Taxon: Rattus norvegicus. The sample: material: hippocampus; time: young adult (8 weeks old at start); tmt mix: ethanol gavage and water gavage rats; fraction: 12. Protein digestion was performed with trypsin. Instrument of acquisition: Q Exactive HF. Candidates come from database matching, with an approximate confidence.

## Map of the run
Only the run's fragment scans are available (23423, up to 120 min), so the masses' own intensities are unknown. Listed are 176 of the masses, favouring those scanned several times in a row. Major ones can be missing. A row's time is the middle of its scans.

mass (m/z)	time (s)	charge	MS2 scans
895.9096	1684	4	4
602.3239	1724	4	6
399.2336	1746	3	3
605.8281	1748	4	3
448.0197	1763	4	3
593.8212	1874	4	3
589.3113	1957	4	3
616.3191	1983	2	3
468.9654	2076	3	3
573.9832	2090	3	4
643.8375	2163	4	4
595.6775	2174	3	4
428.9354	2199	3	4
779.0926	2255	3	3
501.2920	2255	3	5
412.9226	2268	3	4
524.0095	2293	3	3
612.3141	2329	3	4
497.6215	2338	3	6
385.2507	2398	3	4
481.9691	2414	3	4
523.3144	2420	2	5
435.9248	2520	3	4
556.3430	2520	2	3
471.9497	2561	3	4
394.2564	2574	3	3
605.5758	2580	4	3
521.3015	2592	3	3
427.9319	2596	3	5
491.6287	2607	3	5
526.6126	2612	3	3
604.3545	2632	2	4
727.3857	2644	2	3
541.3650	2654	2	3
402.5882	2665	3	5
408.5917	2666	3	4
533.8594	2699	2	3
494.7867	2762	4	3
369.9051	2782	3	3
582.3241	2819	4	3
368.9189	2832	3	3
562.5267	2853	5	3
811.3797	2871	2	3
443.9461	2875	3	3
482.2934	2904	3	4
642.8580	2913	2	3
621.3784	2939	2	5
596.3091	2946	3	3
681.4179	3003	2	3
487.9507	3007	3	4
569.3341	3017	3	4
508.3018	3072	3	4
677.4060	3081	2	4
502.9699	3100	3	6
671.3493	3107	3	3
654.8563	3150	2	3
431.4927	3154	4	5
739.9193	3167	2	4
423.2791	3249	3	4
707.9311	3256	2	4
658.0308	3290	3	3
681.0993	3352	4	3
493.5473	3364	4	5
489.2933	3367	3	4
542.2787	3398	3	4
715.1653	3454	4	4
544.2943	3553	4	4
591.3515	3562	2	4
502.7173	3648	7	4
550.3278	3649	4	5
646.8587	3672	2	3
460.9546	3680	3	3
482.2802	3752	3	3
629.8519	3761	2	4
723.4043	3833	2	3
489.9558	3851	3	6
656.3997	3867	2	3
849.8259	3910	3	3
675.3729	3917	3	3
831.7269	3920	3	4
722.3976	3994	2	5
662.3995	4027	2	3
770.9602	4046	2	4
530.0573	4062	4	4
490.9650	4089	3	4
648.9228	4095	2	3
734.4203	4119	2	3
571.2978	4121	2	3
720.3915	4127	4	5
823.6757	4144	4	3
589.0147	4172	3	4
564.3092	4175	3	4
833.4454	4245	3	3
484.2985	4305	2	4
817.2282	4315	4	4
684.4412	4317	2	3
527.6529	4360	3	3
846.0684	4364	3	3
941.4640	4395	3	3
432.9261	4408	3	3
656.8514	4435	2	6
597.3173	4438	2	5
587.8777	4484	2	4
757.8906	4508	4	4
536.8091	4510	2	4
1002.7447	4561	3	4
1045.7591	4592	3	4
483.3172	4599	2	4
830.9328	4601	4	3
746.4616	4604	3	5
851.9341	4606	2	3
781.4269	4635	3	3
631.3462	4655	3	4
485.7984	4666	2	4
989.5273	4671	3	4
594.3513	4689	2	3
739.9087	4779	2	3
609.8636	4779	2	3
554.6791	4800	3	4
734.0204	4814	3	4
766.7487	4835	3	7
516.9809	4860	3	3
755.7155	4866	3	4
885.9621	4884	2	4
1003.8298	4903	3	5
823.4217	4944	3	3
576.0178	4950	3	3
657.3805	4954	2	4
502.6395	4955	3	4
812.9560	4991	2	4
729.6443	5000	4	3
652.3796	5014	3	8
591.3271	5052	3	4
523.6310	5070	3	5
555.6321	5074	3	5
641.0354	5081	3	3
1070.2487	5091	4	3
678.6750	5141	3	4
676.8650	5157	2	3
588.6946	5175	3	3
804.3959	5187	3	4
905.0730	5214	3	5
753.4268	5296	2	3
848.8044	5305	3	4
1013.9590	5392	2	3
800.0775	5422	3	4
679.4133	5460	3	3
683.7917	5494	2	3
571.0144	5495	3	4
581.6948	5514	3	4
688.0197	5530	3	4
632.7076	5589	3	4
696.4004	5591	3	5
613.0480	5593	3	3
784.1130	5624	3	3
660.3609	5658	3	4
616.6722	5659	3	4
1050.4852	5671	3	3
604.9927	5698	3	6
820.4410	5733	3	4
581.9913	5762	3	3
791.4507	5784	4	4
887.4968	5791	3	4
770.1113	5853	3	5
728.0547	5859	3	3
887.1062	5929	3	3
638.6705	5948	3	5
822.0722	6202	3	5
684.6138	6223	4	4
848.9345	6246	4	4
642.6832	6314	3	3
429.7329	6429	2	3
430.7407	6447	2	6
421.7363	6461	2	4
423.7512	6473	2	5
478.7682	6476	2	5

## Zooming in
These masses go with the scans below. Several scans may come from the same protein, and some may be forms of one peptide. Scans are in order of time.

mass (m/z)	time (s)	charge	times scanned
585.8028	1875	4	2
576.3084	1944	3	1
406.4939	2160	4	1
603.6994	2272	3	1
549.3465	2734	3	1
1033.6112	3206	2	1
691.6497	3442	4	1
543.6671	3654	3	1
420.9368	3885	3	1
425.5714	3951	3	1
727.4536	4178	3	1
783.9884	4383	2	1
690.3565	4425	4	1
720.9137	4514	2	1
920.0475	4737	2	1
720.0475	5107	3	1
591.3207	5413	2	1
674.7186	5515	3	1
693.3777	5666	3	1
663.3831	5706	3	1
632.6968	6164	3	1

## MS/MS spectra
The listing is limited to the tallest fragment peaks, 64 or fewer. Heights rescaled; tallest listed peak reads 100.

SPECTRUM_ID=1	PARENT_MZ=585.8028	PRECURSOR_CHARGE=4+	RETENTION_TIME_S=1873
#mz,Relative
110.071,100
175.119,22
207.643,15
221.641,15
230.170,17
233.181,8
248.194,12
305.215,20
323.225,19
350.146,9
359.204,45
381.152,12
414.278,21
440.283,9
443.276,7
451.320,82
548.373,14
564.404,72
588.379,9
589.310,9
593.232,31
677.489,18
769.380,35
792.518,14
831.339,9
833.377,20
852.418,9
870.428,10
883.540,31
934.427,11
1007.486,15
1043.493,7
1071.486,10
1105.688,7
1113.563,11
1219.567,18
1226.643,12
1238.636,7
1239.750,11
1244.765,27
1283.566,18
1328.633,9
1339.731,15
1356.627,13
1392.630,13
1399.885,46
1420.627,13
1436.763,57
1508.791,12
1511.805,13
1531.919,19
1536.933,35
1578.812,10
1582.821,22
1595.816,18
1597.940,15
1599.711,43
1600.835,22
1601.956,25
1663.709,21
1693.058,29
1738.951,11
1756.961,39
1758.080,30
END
Best hit: (tmtpro)-HM(ox)EDTHPDHQDILK(tmtpro)
P(correct): 0.99
Competing matches: none
From: Rho guanine nucleotide exchange factor 6 (Arhgef6, Q5XXR3)
Fragment annotation: 110.071 (immonium H) | 221.641 (b1++) | 305.215 (tag ion) | 350.146 (int. HPD) | 381.152 (int. DHQ) | 414.278 (a1) | 451.320 (y1) | 564.404 (y2) | 589.310 (b2) | 593.232 (int. PDHQD) | 677.489 (y3) | 769.380 (b4-CH4SO) | 792.518 (y4) | 833.377 (b4) | 870.428 (b5-CH4SO) | 934.427 (b5) | 1007.486 (b6-CH4SO) | 1043.493 (a6) | 1071.486 (b6) | 1219.567 (b8-CH4SO) | 1283.566 (b8) | 1356.627 (b9-CH4SO) | 1392.630 (a9) | 1420.627 (b9) | 1599.711 (b11-CH4SO) | 1663.709 (b11)

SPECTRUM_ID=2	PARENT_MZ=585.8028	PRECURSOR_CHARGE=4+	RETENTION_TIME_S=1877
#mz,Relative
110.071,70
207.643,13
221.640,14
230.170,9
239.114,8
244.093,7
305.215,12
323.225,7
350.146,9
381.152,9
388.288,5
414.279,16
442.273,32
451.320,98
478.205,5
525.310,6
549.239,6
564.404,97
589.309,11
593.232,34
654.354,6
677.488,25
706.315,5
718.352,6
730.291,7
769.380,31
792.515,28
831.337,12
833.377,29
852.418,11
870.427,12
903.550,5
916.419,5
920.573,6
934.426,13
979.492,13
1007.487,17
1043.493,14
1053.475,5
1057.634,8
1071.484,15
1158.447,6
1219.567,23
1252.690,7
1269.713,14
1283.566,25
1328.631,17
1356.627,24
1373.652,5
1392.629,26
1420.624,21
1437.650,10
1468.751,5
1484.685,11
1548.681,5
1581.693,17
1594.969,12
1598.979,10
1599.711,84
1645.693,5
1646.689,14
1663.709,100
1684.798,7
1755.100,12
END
Same precursor as scan 1 and at about the same time. Shared peaks include scan 1's b6, b8, b9, b11, y1, y2, y3 and y4.
Best hit: (tmtpro)-HM(ox)EDTHPDHQDILK(tmtpro)
P(correct): 0.99
Competing matches: none
From: Rho guanine nucleotide exchange factor 6 (Arhgef6, Q5XXR3)
Fragment annotation: 110.071 (immonium H) | 221.640 (b1++) | 239.114 (int. TH) | 244.093 (int. QD) | 305.215 (tag ion) | 350.146 (int. HPD) | 381.152 (int. DHQ) | 414.279 (a1) | 442.273 (b1) | 451.320 (y1) | 478.205 (int. PDHQ) | 525.310 (b2-CH4SO) | 564.404 (y2) | 589.309 (b2) | 593.232 (int. PDHQD) | 654.354 (b3-CH4SO) | 677.488 (y3) | 706.315 (int. PDHQDI) | 718.352 (b3) | 769.380 (b4-CH4SO) | 792.515 (y4) | 833.377 (b4) | 870.427 (b5-CH4SO) | 903.550 (y5-NH3) | 916.419 (b5-H2O) | 920.573 (y5) | 934.426 (b5) | 1007.487 (b6-CH4SO) | 1043.493 (a6) | 1053.475 (b6-H2O) | 1057.634 (y6) | 1071.484 (b6) | 1219.567 (b8-CH4SO) | 1252.690 (y8-NH3) | 1269.713 (y8) | 1283.566 (b8) | 1356.627 (b9-CH4SO) | 1392.629 (a9) | 1420.624 (b9) | 1484.685 (b10-CH4SO) | 1548.681 (b10) | 1599.711 (b11-CH4SO) | 1645.693 (b11-H2O) | 1646.689 (b11-NH3) | 1663.709 (b11)

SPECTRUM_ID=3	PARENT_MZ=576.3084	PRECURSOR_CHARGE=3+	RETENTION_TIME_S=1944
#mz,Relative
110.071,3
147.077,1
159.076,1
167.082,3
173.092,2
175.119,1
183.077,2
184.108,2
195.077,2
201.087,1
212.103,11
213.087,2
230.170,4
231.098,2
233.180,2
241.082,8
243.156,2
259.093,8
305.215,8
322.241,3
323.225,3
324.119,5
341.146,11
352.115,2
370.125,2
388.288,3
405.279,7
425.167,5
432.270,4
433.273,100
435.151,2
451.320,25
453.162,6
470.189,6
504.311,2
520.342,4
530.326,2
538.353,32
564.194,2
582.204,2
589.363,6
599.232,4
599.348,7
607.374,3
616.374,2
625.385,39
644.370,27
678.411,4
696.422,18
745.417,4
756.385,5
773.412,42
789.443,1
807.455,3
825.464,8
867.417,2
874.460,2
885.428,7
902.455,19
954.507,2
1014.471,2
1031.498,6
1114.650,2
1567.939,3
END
Best hit: (tmtpro)-QPNEEEASSK(tmtpro)
P(correct): 0.99
Competing matches: none
From: Splicing factor 3A subunit 1 (Sf3a1, D3ZQM0)
Fragment annotation: 159.076 (int. AS) | 173.092 (int. EA-CO) | 183.077 (int. EA-H2O) | 184.108 (int. PN-CO) | 201.087 (int. EA) | 212.103 (int. PN) | 231.098 (int. EE-CO) | 241.082 (int. EE-H2O) | 259.093 (int. EE) | 305.215 (tag ion) | 341.146 (int. PNE) | 405.279 (a1) | 433.273 (b1) | 451.320 (y1) | 470.189 (int. PNEE) | 520.342 (y2-H2O) | 530.326 (b2) | 538.353 (y2) | 599.232 (int. PNEEE) | 607.374 (y3-H2O) | 616.374 (a3) | 625.385 (y3) | 644.370 (b3) | 678.411 (y4-H2O) | 696.422 (y4) | 745.417 (a4) | 756.385 (b4-NH3) | 773.412 (b4) | 807.455 (y5-H2O) | 825.464 (y5) | 874.460 (a5) | 885.428 (b5-NH3) | 902.455 (b5) | 954.507 (y6) | 1014.471 (b6-NH3) | 1031.498 (b6)

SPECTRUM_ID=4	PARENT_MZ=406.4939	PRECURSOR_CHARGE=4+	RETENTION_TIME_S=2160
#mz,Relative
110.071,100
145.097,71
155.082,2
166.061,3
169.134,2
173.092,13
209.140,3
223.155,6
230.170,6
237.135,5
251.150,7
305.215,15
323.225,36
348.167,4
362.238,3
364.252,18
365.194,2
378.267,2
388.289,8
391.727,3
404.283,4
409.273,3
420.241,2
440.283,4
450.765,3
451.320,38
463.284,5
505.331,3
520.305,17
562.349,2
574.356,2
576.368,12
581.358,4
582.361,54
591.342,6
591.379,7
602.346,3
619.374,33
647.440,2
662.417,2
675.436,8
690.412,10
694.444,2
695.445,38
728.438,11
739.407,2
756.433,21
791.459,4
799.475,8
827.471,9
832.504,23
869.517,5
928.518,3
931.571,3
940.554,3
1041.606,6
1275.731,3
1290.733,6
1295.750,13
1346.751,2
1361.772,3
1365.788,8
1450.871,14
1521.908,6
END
Best hit: (tmtpro)-TASQVHLMK(tmtpro)
P(correct): 0.99
Competing matches: none
From: DmX-like protein 1 (Dmxl1, A0A8I5ZU67)
Fragment annotation: 110.071 (immonium H) | 305.215 (tag ion) | 365.194 (int. QVH) | 378.267 (a1) | 451.320 (y1) | 582.361 (y2) | 695.445 (y3) | 791.459 (b5) | 832.504 (y4) | 928.518 (b6) | 931.571 (y5) | 1041.606 (b7)

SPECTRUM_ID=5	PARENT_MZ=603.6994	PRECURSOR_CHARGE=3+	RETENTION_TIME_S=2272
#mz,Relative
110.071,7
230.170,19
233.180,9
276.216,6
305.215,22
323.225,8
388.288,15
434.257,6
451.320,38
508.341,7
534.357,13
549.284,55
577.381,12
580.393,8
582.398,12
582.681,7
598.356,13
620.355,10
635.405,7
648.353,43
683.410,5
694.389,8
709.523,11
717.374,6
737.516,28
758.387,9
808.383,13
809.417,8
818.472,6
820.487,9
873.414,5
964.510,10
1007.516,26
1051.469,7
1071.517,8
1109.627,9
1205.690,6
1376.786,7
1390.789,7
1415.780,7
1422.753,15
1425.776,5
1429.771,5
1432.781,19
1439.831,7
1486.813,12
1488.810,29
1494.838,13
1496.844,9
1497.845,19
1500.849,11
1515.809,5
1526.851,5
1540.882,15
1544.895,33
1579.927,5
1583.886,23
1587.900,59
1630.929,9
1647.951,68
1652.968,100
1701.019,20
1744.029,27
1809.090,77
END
Best hit: (tmtpro)-TQSVLRPGQSK(tmtpro)
P(correct): 0.60
Competing matches: something unlisted (prob. 0.40)
From: Oxysterol-binding protein (Osbp2, D3ZHG4), if the peptide is right
Fragment annotation: 305.215 (tag ion) | 451.320 (y1) | 820.487 (y5) | 1809.090 (prec)

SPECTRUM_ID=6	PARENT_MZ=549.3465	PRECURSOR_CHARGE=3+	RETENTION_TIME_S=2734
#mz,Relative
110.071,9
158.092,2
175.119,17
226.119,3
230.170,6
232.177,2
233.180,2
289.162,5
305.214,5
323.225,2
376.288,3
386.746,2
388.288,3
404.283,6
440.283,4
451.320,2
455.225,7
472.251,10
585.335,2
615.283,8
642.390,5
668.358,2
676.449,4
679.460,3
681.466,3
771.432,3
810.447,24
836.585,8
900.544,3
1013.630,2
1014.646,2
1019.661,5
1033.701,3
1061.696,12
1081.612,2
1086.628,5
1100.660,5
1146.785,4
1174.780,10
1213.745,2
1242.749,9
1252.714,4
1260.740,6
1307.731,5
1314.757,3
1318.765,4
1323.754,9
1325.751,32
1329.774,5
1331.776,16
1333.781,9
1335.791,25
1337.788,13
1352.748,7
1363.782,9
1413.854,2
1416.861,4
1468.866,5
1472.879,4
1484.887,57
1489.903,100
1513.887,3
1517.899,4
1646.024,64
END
Best hit: (tmtpro)-VK(tmtpro)PQIPAER
P(correct): 0.99
Competing matches: none
From: Ubiquitin carboxyl-terminal hydrolase 8 (Usp8, D3ZN39)
Fragment annotation: 158.092 (y1-NH3) | 175.119 (y1) | 305.214 (tag ion) | 376.288 (a1) | 404.283 (b1) | 455.225 (y4-NH3) | 472.251 (y4) | 585.335 (y5) | 810.447 (y7) | 836.585 (b2) | 1033.701 (a4) | 1061.696 (b4) | 1146.785 (a5) | 1174.780 (b5) | 1242.749 (y8) | 1646.024 (prec)

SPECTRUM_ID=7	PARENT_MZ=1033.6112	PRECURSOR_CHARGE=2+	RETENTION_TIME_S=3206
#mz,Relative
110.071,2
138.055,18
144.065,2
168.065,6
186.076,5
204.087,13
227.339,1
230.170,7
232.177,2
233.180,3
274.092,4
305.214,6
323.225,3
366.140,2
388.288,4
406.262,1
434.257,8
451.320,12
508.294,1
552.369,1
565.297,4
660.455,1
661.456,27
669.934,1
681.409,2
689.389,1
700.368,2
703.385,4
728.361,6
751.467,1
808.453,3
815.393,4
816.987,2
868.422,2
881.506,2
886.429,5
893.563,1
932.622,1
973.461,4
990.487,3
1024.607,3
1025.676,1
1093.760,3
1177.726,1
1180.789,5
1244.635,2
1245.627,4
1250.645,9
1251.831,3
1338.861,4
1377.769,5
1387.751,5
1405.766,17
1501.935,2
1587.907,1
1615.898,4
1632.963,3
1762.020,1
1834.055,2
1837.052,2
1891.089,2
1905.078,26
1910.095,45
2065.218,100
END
Best hit: (tmtpro)-EMYSASK(tmtpro)PLK(tmtpro)
P(correct): 0.99
Competing matches: none
From: Adenosylhomocysteinase (Ahcy, P10760)
Fragment annotation: 305.214 (tag ion) | 406.262 (a1) | 434.257 (b1) | 451.320 (y1) | 565.297 (b2) | 661.456 (y3) | 669.934 (y7++) | 700.368 (a3) | 703.385 (b7++) | 728.361 (b3) | 751.467 (y8++) | 808.453 (b9++) | 815.393 (b4) | 816.987 (y9++) | 868.422 (b5-H2O) | 886.429 (b5) | 973.461 (b6) | 1024.607 (prec-H2O++) | 1093.760 (y4) | 1180.789 (y5) | 1251.831 (y6) | 1338.861 (y7) | 1377.769 (a7) | 1387.751 (b7-H2O) | 1405.766 (b7) | 1501.935 (y8) | 1587.907 (a9) | 1615.898 (b9) | 1632.963 (y9)

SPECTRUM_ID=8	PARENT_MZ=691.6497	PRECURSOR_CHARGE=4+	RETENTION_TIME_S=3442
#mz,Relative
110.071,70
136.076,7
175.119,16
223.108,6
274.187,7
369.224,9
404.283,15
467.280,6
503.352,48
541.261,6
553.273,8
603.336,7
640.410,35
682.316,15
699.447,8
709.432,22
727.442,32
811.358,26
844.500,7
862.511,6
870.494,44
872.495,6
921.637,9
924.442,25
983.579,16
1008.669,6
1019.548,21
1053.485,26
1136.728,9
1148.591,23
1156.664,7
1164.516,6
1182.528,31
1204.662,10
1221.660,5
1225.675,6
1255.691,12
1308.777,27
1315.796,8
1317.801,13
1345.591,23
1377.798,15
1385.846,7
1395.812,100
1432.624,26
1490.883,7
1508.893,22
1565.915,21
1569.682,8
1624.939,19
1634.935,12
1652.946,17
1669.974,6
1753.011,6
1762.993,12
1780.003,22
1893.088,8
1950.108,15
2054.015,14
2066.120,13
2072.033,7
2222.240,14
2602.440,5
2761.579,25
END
Best hit: (tmtpro)-K(tmtpro)LASQGDSIGSQLGPIHPPPR
P(correct): 0.99
Competing matches: none
From: Far upstream element-binding protein 2 (Khsrp, Q99PF5)
Fragment annotation: 110.071 (immonium H) | 175.119 (y1) | 369.224 (y3) | 603.336 (y5) | 870.494 (y8) | 921.637 (b3) | 983.579 (y9) | 1008.669 (b4) | 1136.728 (b5) | 1255.691 (y12) | 1308.777 (b7) | 1377.798 (b8-H2O) | 1395.812 (b8) | 1490.883 (b9-H2O) | 1508.893 (b9) | 1565.915 (b10) | 1634.935 (b11-H2O) | 1652.946 (b11) | 1762.993 (b12-H2O)
Another precursor seems to contribute: (tmtpro)-VVHSYEELEENYTR, charge 3, m/z 691.35; its peaks: 503.352 (b2) | 553.273 (y4) | 640.410 (b3) | 682.316 (y5) | 727.442 (b4) | 811.358 (y6) | 924.442 (y7) | 1019.548 (b6) | 1053.485 (y8) | 1148.591 (b7) | 1182.528 (y9) | 1345.591 (y10) | 1432.624 (y11) | 1569.682 (y12)

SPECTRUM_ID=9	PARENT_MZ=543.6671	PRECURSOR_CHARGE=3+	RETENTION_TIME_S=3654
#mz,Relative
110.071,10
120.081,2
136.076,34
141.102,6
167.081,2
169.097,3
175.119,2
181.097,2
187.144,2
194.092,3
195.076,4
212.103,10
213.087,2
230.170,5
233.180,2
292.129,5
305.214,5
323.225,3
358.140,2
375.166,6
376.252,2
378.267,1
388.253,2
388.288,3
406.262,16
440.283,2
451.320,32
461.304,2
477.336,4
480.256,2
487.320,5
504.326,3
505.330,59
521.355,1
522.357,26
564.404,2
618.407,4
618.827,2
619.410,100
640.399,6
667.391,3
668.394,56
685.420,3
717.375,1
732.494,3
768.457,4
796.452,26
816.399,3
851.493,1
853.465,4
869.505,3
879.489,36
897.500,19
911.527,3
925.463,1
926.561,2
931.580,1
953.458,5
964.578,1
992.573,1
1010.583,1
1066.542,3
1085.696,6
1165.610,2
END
Best hit: (tmtpro)-TVYQTLPAK(tmtpro)
P(correct): 0.99
Competing matches: none
From: Oxysterol-binding protein (Osbp2, D3ZHG4)
Fragment annotation: 136.076 (immonium Y) | 141.102 (int. PA-CO) | 169.097 (int. PA) | 292.129 (int. YQ) | 305.214 (tag ion) | 378.267 (a1) | 406.262 (b1) | 451.320 (y1) | 477.336 (a2) | 487.320 (b2-H2O) | 505.330 (b2) | 522.357 (y2) | 619.410 (y3) | 640.399 (a3) | 668.394 (b3) | 732.494 (y4) | 768.457 (a4) | 796.452 (b4) | 869.505 (a5) | 879.489 (b5-H2O) | 897.500 (b5) | 992.573 (b6-H2O) | 1010.583 (b6)
Another precursor seems to contribute: (tmtpro)-EMGGHHIVALC(cam)VLK(tmtpro), charge 4, m/z 543.81; its peaks: 564.404 (y2) | 816.399 (b5) | 953.458 (b6) | 1066.542 (b7) | 1165.610 (b8)

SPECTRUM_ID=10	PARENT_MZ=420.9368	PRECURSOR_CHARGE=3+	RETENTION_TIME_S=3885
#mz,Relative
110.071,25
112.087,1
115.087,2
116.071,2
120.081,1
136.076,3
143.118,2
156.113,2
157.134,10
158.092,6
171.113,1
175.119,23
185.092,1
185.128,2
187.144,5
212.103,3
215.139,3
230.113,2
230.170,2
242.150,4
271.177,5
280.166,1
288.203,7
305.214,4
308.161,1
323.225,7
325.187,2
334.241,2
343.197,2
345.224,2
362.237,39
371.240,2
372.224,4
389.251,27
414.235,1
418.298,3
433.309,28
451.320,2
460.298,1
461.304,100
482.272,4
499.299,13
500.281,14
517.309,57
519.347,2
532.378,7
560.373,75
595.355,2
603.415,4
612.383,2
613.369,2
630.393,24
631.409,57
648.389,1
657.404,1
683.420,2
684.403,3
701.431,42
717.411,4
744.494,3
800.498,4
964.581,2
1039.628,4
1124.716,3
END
Best hit: (tmtpro)-GVVALQTLR
P(correct): 0.99
Competing matches: none
From: Calcium-independent phospholipase A2-gamma (Pnpla8, D3ZRC4)
Fragment annotation: 112.087 (immonium R-NH3) | 143.118 (int. VA-CO) | 157.134 (int. AL-CO) | 158.092 (y1-NH3) | 171.113 (int. VA) | 175.119 (y1) | 185.128 (int. AL) | 187.144 (int. TL-CO) | 212.103 (int. QT-H2O) | 215.139 (int. TL) | 230.113 (int. QT) | 242.150 (int. LQ) | 271.177 (y2-NH3) | 288.203 (y2) | 305.214 (tag ion) | 325.187 (int. LQT-H2O) | 334.241 (a1) | 343.197 (int. LQT) | 362.237 (b1) | 371.240 (y3-H2O) | 372.224 (y3-NH3) | 389.251 (y3) | 414.235 (int. ALQT) | 433.309 (a2) | 461.304 (b2) | 499.299 (y4-H2O) | 500.281 (y4-NH3) | 517.309 (y4) | 532.378 (a3) | 560.373 (b3) | 603.415 (a4) | 612.383 (y5-H2O) | 613.369 (y5-NH3) | 630.393 (y5) | 631.409 (b4) | 683.420 (y6-H2O) | 684.403 (y6-NH3) | 701.431 (y6) | 744.494 (b5) | 800.498 (y7)

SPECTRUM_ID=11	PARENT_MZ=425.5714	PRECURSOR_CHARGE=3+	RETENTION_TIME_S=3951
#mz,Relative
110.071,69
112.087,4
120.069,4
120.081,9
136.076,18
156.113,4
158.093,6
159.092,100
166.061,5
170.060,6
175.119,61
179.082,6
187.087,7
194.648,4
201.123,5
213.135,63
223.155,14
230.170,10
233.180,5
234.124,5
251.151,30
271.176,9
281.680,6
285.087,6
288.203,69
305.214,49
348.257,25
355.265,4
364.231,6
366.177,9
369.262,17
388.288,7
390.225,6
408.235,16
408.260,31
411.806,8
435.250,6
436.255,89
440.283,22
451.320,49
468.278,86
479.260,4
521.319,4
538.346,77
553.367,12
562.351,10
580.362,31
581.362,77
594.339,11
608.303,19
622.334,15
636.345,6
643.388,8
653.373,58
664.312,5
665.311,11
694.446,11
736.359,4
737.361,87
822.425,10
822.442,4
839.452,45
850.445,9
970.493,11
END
Best hit: (tmtpro)-MWDLHLR
P(correct): 0.99
Competing matches: none
From: DmX-like protein 1 (Dmxl1, A0A8I5ZU67)
Fragment annotation: 110.071 (immonium H) | 112.087 (immonium R-NH3) | 158.093 (y1-NH3) | 159.092 (immonium W) | 175.119 (y1) | 213.135 (y3++) | 223.155 (int. LH-CO) | 251.151 (int. LH) | 271.176 (y2-NH3) | 288.203 (y2) | 305.214 (tag ion) | 364.231 (int. LHL) | 366.177 (int. DLH) | 408.235 (y3-NH3) | 408.260 (a1) | 436.255 (b1) | 479.260 (int. DLHL) | 521.319 (y4-NH3) | 538.346 (y4) | 594.339 (a2) | 622.334 (b2) | 636.345 (y5-NH3) | 653.373 (y5) | 737.361 (b3) | 822.425 (y6-NH3) | 839.452 (y6) | 850.445 (b4)

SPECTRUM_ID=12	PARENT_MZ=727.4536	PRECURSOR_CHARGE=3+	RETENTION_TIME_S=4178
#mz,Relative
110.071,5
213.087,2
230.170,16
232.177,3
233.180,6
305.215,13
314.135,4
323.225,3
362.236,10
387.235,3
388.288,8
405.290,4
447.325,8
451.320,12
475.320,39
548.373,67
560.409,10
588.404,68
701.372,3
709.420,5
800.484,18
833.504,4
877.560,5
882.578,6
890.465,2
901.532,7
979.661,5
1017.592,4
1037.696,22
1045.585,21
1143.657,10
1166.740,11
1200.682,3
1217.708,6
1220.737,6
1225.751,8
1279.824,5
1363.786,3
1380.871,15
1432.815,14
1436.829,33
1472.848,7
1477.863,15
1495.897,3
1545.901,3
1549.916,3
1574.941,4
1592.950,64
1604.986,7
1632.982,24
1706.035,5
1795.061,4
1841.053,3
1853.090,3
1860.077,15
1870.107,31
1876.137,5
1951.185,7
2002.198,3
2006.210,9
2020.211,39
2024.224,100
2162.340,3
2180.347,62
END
Best hit: (tmtpro)-GLIPDTLEGK(tmtpro)PK(tmtpro)
P(correct): 0.99
Competing matches: none
From: Serine racemase (Srr, Q76EQ0)
Fragment annotation: 213.087 (int. PD) | 305.215 (tag ion) | 314.135 (int. PDT) | 362.236 (b1) | 447.325 (a2) | 451.320 (y1) | 475.320 (b2) | 548.373 (y2) | 560.409 (a3) | 588.404 (b3) | 800.484 (b5) | 901.532 (b6) | 1037.696 (y4) | 1143.657 (b8) | 1166.740 (y5) | 1200.682 (b9) | 1279.824 (y6) | 1380.871 (y7) | 1495.897 (y8) | 1574.941 (y9-H2O) | 1592.950 (y9) | 1604.986 (a10) | 1632.982 (b10) | 1706.035 (y10) | 2180.347 (prec)

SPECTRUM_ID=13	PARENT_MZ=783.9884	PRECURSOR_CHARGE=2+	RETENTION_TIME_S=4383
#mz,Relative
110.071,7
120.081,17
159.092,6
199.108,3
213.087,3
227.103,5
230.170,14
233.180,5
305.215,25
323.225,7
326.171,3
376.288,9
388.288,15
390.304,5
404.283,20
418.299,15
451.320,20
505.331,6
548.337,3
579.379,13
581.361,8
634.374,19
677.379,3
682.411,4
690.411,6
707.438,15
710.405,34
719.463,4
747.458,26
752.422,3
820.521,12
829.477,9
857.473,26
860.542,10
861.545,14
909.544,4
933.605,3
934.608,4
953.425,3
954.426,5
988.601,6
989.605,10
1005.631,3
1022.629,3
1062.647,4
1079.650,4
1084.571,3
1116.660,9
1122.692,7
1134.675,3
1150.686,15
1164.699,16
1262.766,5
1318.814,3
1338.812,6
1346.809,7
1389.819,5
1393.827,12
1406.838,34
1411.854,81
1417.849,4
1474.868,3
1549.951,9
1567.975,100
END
Best hit: (tmtpro)-VTELLQQK(tmtpro)
P(correct): 0.99
Competing matches: none
From: CDK5 regulatory subunit-associated protein 3 (Cdk5rap3, Q9JLH7)
Fragment annotation: 305.215 (tag ion) | 376.288 (a1) | 404.283 (b1) | 451.320 (y1) | 505.331 (b2) | 579.379 (y2) | 634.374 (b3) | 690.411 (y3-NH3) | 707.438 (y3) | 719.463 (a4) | 747.458 (b4) | 820.521 (y4) | 860.542 (b5) | 933.605 (y5) | 988.601 (b6) | 1062.647 (y6) | 1116.660 (b7)

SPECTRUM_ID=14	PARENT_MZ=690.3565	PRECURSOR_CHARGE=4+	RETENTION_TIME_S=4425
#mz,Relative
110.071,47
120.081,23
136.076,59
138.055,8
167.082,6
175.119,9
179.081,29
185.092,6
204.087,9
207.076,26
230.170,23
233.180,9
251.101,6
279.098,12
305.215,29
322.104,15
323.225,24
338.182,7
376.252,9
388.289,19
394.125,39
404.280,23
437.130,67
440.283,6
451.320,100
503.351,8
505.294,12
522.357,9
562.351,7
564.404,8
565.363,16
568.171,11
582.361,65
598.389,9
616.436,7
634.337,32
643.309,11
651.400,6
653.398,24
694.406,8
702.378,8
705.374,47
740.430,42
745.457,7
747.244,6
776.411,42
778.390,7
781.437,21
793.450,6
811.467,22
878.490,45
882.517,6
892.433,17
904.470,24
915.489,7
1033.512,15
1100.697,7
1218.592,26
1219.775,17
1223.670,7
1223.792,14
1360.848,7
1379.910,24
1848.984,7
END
Best hit: (tmtpro)-AEEAAQENASDYLAIPSENK(tmtpro)
P(correct): 0.99
Competing matches: none
From: Sodium channel regulatory subunit beta-3 (Scn3b, Q9JK00)
Fragment annotation: 136.076 (immonium Y) | 305.215 (tag ion) | 376.252 (b1) | 451.320 (y1) | 505.294 (b2) | 565.363 (y2) | 634.337 (b3) | 694.406 (y3) | 705.374 (b4) | 776.411 (b5) | 781.437 (y4) | 878.490 (y5) | 904.470 (b6) | 1033.512 (b7) | 1218.592 (b9)

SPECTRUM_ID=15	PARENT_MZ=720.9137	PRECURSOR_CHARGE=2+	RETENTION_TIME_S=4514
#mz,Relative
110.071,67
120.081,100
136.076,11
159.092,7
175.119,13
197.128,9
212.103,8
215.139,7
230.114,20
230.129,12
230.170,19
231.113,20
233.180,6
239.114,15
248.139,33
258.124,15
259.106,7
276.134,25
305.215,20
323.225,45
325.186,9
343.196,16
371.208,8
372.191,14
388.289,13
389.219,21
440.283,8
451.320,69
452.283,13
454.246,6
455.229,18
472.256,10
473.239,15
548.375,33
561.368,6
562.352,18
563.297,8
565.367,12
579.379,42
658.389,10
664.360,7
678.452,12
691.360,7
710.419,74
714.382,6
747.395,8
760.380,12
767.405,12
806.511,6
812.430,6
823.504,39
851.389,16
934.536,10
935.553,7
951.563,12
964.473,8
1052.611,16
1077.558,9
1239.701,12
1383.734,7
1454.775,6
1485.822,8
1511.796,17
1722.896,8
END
Best hit: QFLTQLMQK(tmtpro)
P(correct): 0.99
Competing matches: none
From: Splicing factor 3A subunit 1 (Sf3a1, D3ZQM0)
Fragment annotation: 120.081 (immonium F) | 197.128 (int. LT-H2O) | 212.103 (int. TQ-H2O) | 215.139 (int. LT) | 230.114 (int. TQ) | 248.139 (a2) | 258.124 (b2-H2O) | 259.106 (b2-NH3) | 276.134 (b2) | 305.215 (tag ion) | 325.186 (int. LTQ-H2O) | 343.196 (int. LTQ) | 371.208 (b3-H2O) | 372.191 (b3-NH3) | 389.219 (b3) | 451.320 (y1) | 472.256 (b4-H2O) | 473.239 (b4-NH3) | 561.368 (y2-H2O) | 562.352 (y2-NH3) | 579.379 (y2) | 710.419 (y3) | 714.382 (b6-NH3) | 823.504 (y4) | 934.536 (y5-NH3) | 951.563 (y5) | 1052.611 (y6)

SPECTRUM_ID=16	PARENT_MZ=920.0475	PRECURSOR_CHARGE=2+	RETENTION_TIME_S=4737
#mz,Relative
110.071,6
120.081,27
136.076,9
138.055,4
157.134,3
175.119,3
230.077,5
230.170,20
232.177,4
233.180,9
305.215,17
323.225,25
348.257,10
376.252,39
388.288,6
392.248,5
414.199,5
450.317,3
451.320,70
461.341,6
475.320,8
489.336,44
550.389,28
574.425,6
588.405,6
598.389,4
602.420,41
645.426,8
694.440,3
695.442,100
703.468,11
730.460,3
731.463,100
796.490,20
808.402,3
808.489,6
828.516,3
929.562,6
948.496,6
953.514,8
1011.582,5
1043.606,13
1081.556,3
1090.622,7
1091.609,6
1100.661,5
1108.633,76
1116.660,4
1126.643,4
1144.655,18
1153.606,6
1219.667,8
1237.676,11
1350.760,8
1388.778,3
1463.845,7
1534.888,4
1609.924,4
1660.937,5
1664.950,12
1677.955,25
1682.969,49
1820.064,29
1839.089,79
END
Best hit: (tmtpro)-ALLEPTNTPFK(tmtpro)
P(correct): 0.99
Competing matches: none
From: DmX-like protein 1 (Dmxl1, A0A8I5ZU67)
Fragment annotation: 120.081 (immonium F) | 305.215 (tag ion) | 348.257 (a1) | 376.252 (b1) | 414.199 (int. PTNT) | 451.320 (y1) | 461.341 (a2) | 489.336 (b2) | 574.425 (a3) | 598.389 (y2) | 602.420 (b3) | 695.442 (y3) | 703.468 (a4) | 731.463 (b4) | 796.490 (y4) | 828.516 (b5) | 929.562 (b6) | 1011.582 (y6) | 1043.606 (b7) | 1090.622 (y7-H2O) | 1091.609 (y7-NH3) | 1108.633 (y7) | 1116.660 (a8) | 1126.643 (b8-H2O) | 1144.655 (b8) | 1219.667 (y8-H2O) | 1237.676 (y8) | 1350.760 (y9) | 1388.778 (b10) | 1463.845 (y10) | 1839.089 (prec)

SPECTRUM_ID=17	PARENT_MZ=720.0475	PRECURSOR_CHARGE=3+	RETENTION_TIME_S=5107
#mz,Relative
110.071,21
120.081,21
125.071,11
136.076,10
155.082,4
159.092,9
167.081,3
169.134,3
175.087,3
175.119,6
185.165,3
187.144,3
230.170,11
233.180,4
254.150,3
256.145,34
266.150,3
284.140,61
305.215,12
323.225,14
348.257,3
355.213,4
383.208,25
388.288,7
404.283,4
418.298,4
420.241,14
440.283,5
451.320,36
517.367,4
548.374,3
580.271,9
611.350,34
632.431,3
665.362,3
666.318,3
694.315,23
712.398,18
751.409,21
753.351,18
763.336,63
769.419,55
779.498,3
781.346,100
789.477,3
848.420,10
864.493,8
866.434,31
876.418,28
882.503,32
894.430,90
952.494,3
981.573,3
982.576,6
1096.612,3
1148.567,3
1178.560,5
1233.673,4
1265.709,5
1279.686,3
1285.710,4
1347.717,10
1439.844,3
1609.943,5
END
Best hit: (tmtpro)-DC(cam)NSIPWVLGTC(cam)K(tmtpro)
P(correct): 0.99
Competing matches: none
From: Ephrin type-A receptor 6 (Epha6, P54758)
Fragment annotation: 159.092 (immonium W) | 256.145 (int. PW-CO) | 284.140 (int. PW) | 305.215 (tag ion) | 383.208 (int. PWV) | 420.241 (b1) | 451.320 (y1) | 580.271 (b2) | 611.350 (y2) | 666.318 (a3) | 694.315 (b3) | 712.398 (y3) | 751.409 (y4-H2O) | 753.351 (a4) | 763.336 (b4-H2O) | 769.419 (y4) | 781.346 (b4) | 864.493 (y5-H2O) | 866.434 (a5) | 876.418 (b5-H2O) | 882.503 (y5) | 894.430 (b5) | 981.573 (y6)

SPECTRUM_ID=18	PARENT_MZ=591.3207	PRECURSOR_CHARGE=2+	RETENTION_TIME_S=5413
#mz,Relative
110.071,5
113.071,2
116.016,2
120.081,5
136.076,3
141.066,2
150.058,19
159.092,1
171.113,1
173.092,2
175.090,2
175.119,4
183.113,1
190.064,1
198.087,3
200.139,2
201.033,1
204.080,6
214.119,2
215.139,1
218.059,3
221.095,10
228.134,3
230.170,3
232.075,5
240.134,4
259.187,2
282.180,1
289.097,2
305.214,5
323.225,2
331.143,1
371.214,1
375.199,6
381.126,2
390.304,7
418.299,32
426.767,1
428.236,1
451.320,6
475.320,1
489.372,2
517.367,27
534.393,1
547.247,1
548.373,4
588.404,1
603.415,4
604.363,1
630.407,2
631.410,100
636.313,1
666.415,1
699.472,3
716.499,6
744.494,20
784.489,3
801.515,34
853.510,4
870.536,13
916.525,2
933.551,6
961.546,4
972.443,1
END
Best hit: (tmtpro)-LVNLGC(cam)AM
P(correct): 0.99
Competing matches: none
From: Adenosylhomocysteinase (Ahcy, P10760)
Fragment annotation: 150.058 (y1) | 171.113 (int. LG) | 190.064 (int. GC(cam)-CO) | 200.139 (int. NL-CO) | 204.080 (int. C(cam)A-CO) | 214.119 (int. VN) | 218.059 (int. GC(cam)) | 221.095 (y2) | 228.134 (int. NL) | 232.075 (int. C(cam)A) | 289.097 (int. GC(cam)A) | 305.214 (tag ion) | 331.143 (int. LGC(cam)) | 381.126 (y3) | 390.304 (a1) | 418.299 (b1) | 489.372 (a2) | 517.367 (b2) | 603.415 (a3) | 631.410 (b3) | 716.499 (a4) | 744.494 (b4) | 784.489 (b5-NH3) | 801.515 (b5) | 933.551 (a6) | 961.546 (b6)

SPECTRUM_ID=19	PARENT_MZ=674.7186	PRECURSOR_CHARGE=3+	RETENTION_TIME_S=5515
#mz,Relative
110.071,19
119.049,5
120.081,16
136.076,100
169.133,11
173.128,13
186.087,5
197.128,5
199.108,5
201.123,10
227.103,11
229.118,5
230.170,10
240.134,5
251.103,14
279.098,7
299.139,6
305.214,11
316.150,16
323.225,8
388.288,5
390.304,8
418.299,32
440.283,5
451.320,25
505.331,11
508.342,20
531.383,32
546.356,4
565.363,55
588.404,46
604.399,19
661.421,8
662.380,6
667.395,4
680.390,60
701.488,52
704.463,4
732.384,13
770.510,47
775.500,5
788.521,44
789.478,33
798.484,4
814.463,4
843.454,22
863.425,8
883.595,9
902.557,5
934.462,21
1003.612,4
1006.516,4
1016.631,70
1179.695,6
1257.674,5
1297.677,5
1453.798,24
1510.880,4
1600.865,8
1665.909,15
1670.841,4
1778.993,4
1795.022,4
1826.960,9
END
Best hit: (tmtpro)-LIGLSIDYYDGGK(tmtpro)
P(correct): 0.99
Competing matches: none
From: Lysophospholipid acyltransferase 5 (Lpcat3, Q5FVN0)
Fragment annotation: 136.076 (immonium Y) | 173.128 (int. LS-CO) | 201.123 (int. LS) | 229.118 (int. ID) | 251.103 (int. DY-CO) | 279.098 (int. DY) | 305.214 (tag ion) | 316.150 (int. SID) | 390.304 (a1) | 418.299 (b1) | 451.320 (y1) | 508.342 (y2) | 531.383 (b2) | 565.363 (y3) | 588.404 (b3) | 662.380 (y4-H2O) | 680.390 (y4) | 701.488 (b4) | 770.510 (b5-H2O) | 788.521 (b5) | 843.454 (y5) | 883.595 (b6-H2O) | 1006.516 (y6) | 1016.631 (b7) | 1179.695 (b8)

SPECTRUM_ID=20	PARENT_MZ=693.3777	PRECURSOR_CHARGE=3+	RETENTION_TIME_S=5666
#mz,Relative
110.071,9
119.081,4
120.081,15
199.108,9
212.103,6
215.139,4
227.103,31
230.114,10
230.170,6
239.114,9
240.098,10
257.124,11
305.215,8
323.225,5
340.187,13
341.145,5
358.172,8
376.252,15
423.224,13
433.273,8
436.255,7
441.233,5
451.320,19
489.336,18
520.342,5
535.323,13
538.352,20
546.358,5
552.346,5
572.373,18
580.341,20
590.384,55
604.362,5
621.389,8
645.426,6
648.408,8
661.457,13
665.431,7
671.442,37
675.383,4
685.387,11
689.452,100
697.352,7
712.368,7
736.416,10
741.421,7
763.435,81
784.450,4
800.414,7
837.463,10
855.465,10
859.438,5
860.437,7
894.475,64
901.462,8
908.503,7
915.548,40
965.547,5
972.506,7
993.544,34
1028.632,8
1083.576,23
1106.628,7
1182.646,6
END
Best hit: (tmtpro)-MVIDMVLATDM(ox)SK(tmtpro)
P(correct): 0.99
Competing matches: none
From: 3',5'-cyclic-AMP phosphodiesterase 4A (Pde4a, P54748) (or a close relative)
Fragment annotation: 305.215 (tag ion) | 436.255 (b1) | 451.320 (y1) | 520.342 (y2-H2O) | 535.323 (b2) | 538.352 (y2) | 621.389 (y3-CH4SO) | 648.408 (b3) | 685.387 (y3) | 736.416 (y4-CH4SO) | 763.435 (b4) | 800.414 (y4) | 837.463 (y5-CH4SO) | 894.475 (b5) | 901.462 (y5) | 908.503 (y6-CH4SO) | 965.547 (a6) | 972.506 (y6) | 993.544 (b6) | 1106.628 (b7)

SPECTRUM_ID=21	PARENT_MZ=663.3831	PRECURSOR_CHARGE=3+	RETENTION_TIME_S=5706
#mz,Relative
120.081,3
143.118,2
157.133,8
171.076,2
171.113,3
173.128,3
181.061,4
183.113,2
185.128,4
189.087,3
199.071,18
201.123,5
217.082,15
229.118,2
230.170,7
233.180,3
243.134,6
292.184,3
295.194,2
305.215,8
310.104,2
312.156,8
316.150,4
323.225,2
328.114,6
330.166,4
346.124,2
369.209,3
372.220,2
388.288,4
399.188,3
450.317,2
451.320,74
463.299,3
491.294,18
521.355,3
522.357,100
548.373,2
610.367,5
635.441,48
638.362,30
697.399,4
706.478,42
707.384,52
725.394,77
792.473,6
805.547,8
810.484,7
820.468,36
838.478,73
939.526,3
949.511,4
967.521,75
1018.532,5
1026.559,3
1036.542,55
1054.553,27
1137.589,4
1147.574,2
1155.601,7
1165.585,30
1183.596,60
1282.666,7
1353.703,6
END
Best hit: (tmtpro)-WFSLESEVALAK(tmtpro)
P(correct): 0.99
Competing matches: none
From: Receptor-type tyrosine-protein phosphatase N2 (Ptprn2, Q63475)
Fragment annotation: 120.081 (immonium F) | 143.118 (int. VA-CO) | 157.133 (int. AL-CO) | 171.113 (int. VA) | 173.128 (int. SL-CO) | 183.113 (int. SL-H2O) | 185.128 (int. AL) | 189.087 (int. ES-CO) | 199.071 (int. ES-H2O) | 201.123 (int. SL) | 217.082 (int. ES) | 229.118 (int. EV) | 243.134 (int. LE) | 305.215 (tag ion) | 312.156 (int. SLE-H2O) | 316.150 (int. SEV) | 328.114 (int. ESE-H2O) | 330.166 (int. SLE) | 346.124 (int. ESE) | 451.320 (y1) | 463.299 (a1) | 491.294 (b1) | 522.357 (y2) | 610.367 (a2) | 635.441 (y3) | 638.362 (b2) | 697.399 (a3) | 706.478 (y4) | 707.384 (b3-H2O) | 725.394 (b3) | 805.547 (y5) | 810.484 (a4) | 820.468 (b4-H2O) | 838.478 (b4) | 939.526 (a5) | 949.511 (b5-H2O) | 967.521 (b5) | 1026.559 (a6) | 1036.542 (b6-H2O) | 1054.553 (b6) | 1155.601 (a7) | 1165.585 (b7-H2O) | 1183.596 (b7) | 1282.666 (b8) | 1353.703 (b9)

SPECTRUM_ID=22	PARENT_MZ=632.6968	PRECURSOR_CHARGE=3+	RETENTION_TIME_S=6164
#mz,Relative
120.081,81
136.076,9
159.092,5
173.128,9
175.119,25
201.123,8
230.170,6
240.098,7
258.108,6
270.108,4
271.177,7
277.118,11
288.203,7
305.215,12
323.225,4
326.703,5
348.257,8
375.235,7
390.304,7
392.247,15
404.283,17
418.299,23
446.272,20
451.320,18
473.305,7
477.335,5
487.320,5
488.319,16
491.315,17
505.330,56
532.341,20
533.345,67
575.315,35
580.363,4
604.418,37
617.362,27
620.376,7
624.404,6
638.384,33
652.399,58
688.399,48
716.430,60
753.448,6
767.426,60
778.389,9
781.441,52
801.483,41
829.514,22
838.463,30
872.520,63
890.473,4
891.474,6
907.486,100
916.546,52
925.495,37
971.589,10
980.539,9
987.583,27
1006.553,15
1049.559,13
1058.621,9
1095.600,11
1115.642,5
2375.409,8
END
Best hit: (tmtpro)-VSFEASVALLEASLR
P(correct): 0.99
Competing matches: none
From: Protein phosphatase 1 regulatory inhibitor subunit 16B (Ppp1r16b, D4AA72)
Fragment annotation: 120.081 (immonium F) | 173.128 (int. SL-CO) | 175.119 (y1) | 201.123 (int. SL) | 271.177 (y2-NH3) | 277.118 (int. FE) | 288.203 (y2) | 305.215 (tag ion) | 375.235 (y3) | 404.283 (b1) | 446.272 (y4) | 473.305 (b2-H2O) | 491.315 (b2) | 575.315 (y5) | 620.376 (b3-H2O) | 638.384 (b3) | 688.399 (y6) | 767.426 (b4) | 801.483 (y7) | 838.463 (b5) | 872.520 (y8) | 907.486 (b6-H2O) | 925.495 (b6) | 971.589 (y9) | 1006.553 (b7-H2O) | 1058.621 (y10) | 1095.600 (b8)

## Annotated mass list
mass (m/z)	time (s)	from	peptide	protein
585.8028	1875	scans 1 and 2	(tmtpro)-HM(ox)EDTHPDHQDILK(tmtpro)	Arhgef6
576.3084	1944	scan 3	(tmtpro)-QPNEEEASSK(tmtpro)	Sf3a1
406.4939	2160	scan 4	(tmtpro)-TASQVHLMK(tmtpro)	Dmxl1
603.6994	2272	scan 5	(tmtpro)-TQSVLRPGQSK(tmtpro) (uncertain)	Osbp2, if the peptide is right
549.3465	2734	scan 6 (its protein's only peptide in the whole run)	(tmtpro)-VK(tmtpro)PQIPAER	Usp8 (rests on one peptide)
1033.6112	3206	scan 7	(tmtpro)-EMYSASK(tmtpro)PLK(tmtpro)	Ahcy
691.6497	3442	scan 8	(tmtpro)-K(tmtpro)LASQGDSIGSQLGPIHPPPR	Khsrp
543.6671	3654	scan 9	(tmtpro)-TVYQTLPAK(tmtpro)	Osbp2
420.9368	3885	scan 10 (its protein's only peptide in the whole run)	(tmtpro)-GVVALQTLR	Pnpla8 (rests on one peptide)
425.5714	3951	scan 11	(tmtpro)-MWDLHLR	Dmxl1
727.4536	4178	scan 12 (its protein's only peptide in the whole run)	(tmtpro)-GLIPDTLEGK(tmtpro)PK(tmtpro)	Srr (rests on one peptide)
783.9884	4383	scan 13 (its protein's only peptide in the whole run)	(tmtpro)-VTELLQQK(tmtpro)	Cdk5rap3 (rests on one peptide)
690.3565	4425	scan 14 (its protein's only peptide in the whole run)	(tmtpro)-AEEAAQENASDYLAIPSENK(tmtpro)	Scn3b (rests on one peptide)
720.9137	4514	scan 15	QFLTQLMQK(tmtpro)	Sf3a1
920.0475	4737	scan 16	(tmtpro)-ALLEPTNTPFK(tmtpro)	Dmxl1
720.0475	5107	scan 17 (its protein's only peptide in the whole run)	(tmtpro)-DC(cam)NSIPWVLGTC(cam)K(tmtpro)	Epha6 (rests on one peptide)
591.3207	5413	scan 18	(tmtpro)-LVNLGC(cam)AM	Ahcy
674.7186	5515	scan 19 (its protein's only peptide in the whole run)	(tmtpro)-LIGLSIDYYDGGK(tmtpro)	Lpcat3 (rests on one peptide)
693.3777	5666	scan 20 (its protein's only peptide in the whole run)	(tmtpro)-MVIDMVLATDM(ox)SK(tmtpro)	Pde4a (or a close relative) (rests on one peptide)
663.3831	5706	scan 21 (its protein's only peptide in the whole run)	(tmtpro)-WFSLESEVALAK(tmtpro)	Ptprn2 (rests on one peptide)
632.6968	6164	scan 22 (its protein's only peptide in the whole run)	(tmtpro)-VSFEASVALLEASLR	Ppp1r16b (rests on one peptide)

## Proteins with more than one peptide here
- Scans 3 and 15: 2 peptides of Splicing factor 3A subunit 1 (Sf3a1, D3ZQM0). These scans cover residues 21-30 and 180-188 of its 791 residues.
- Scans 4, 11 and 16: 3 peptides of DmX-like protein 1 (Dmxl1, A0A8I5ZU67). These scans cover residues 167-175, 884-890 and 2609-2619 of its 3064 residues.
- Scans 7 and 18: 2 peptides of Adenosylhomocysteinase (Ahcy, P10760). These scans cover residues 37-46 and 344-351 of its 432 residues.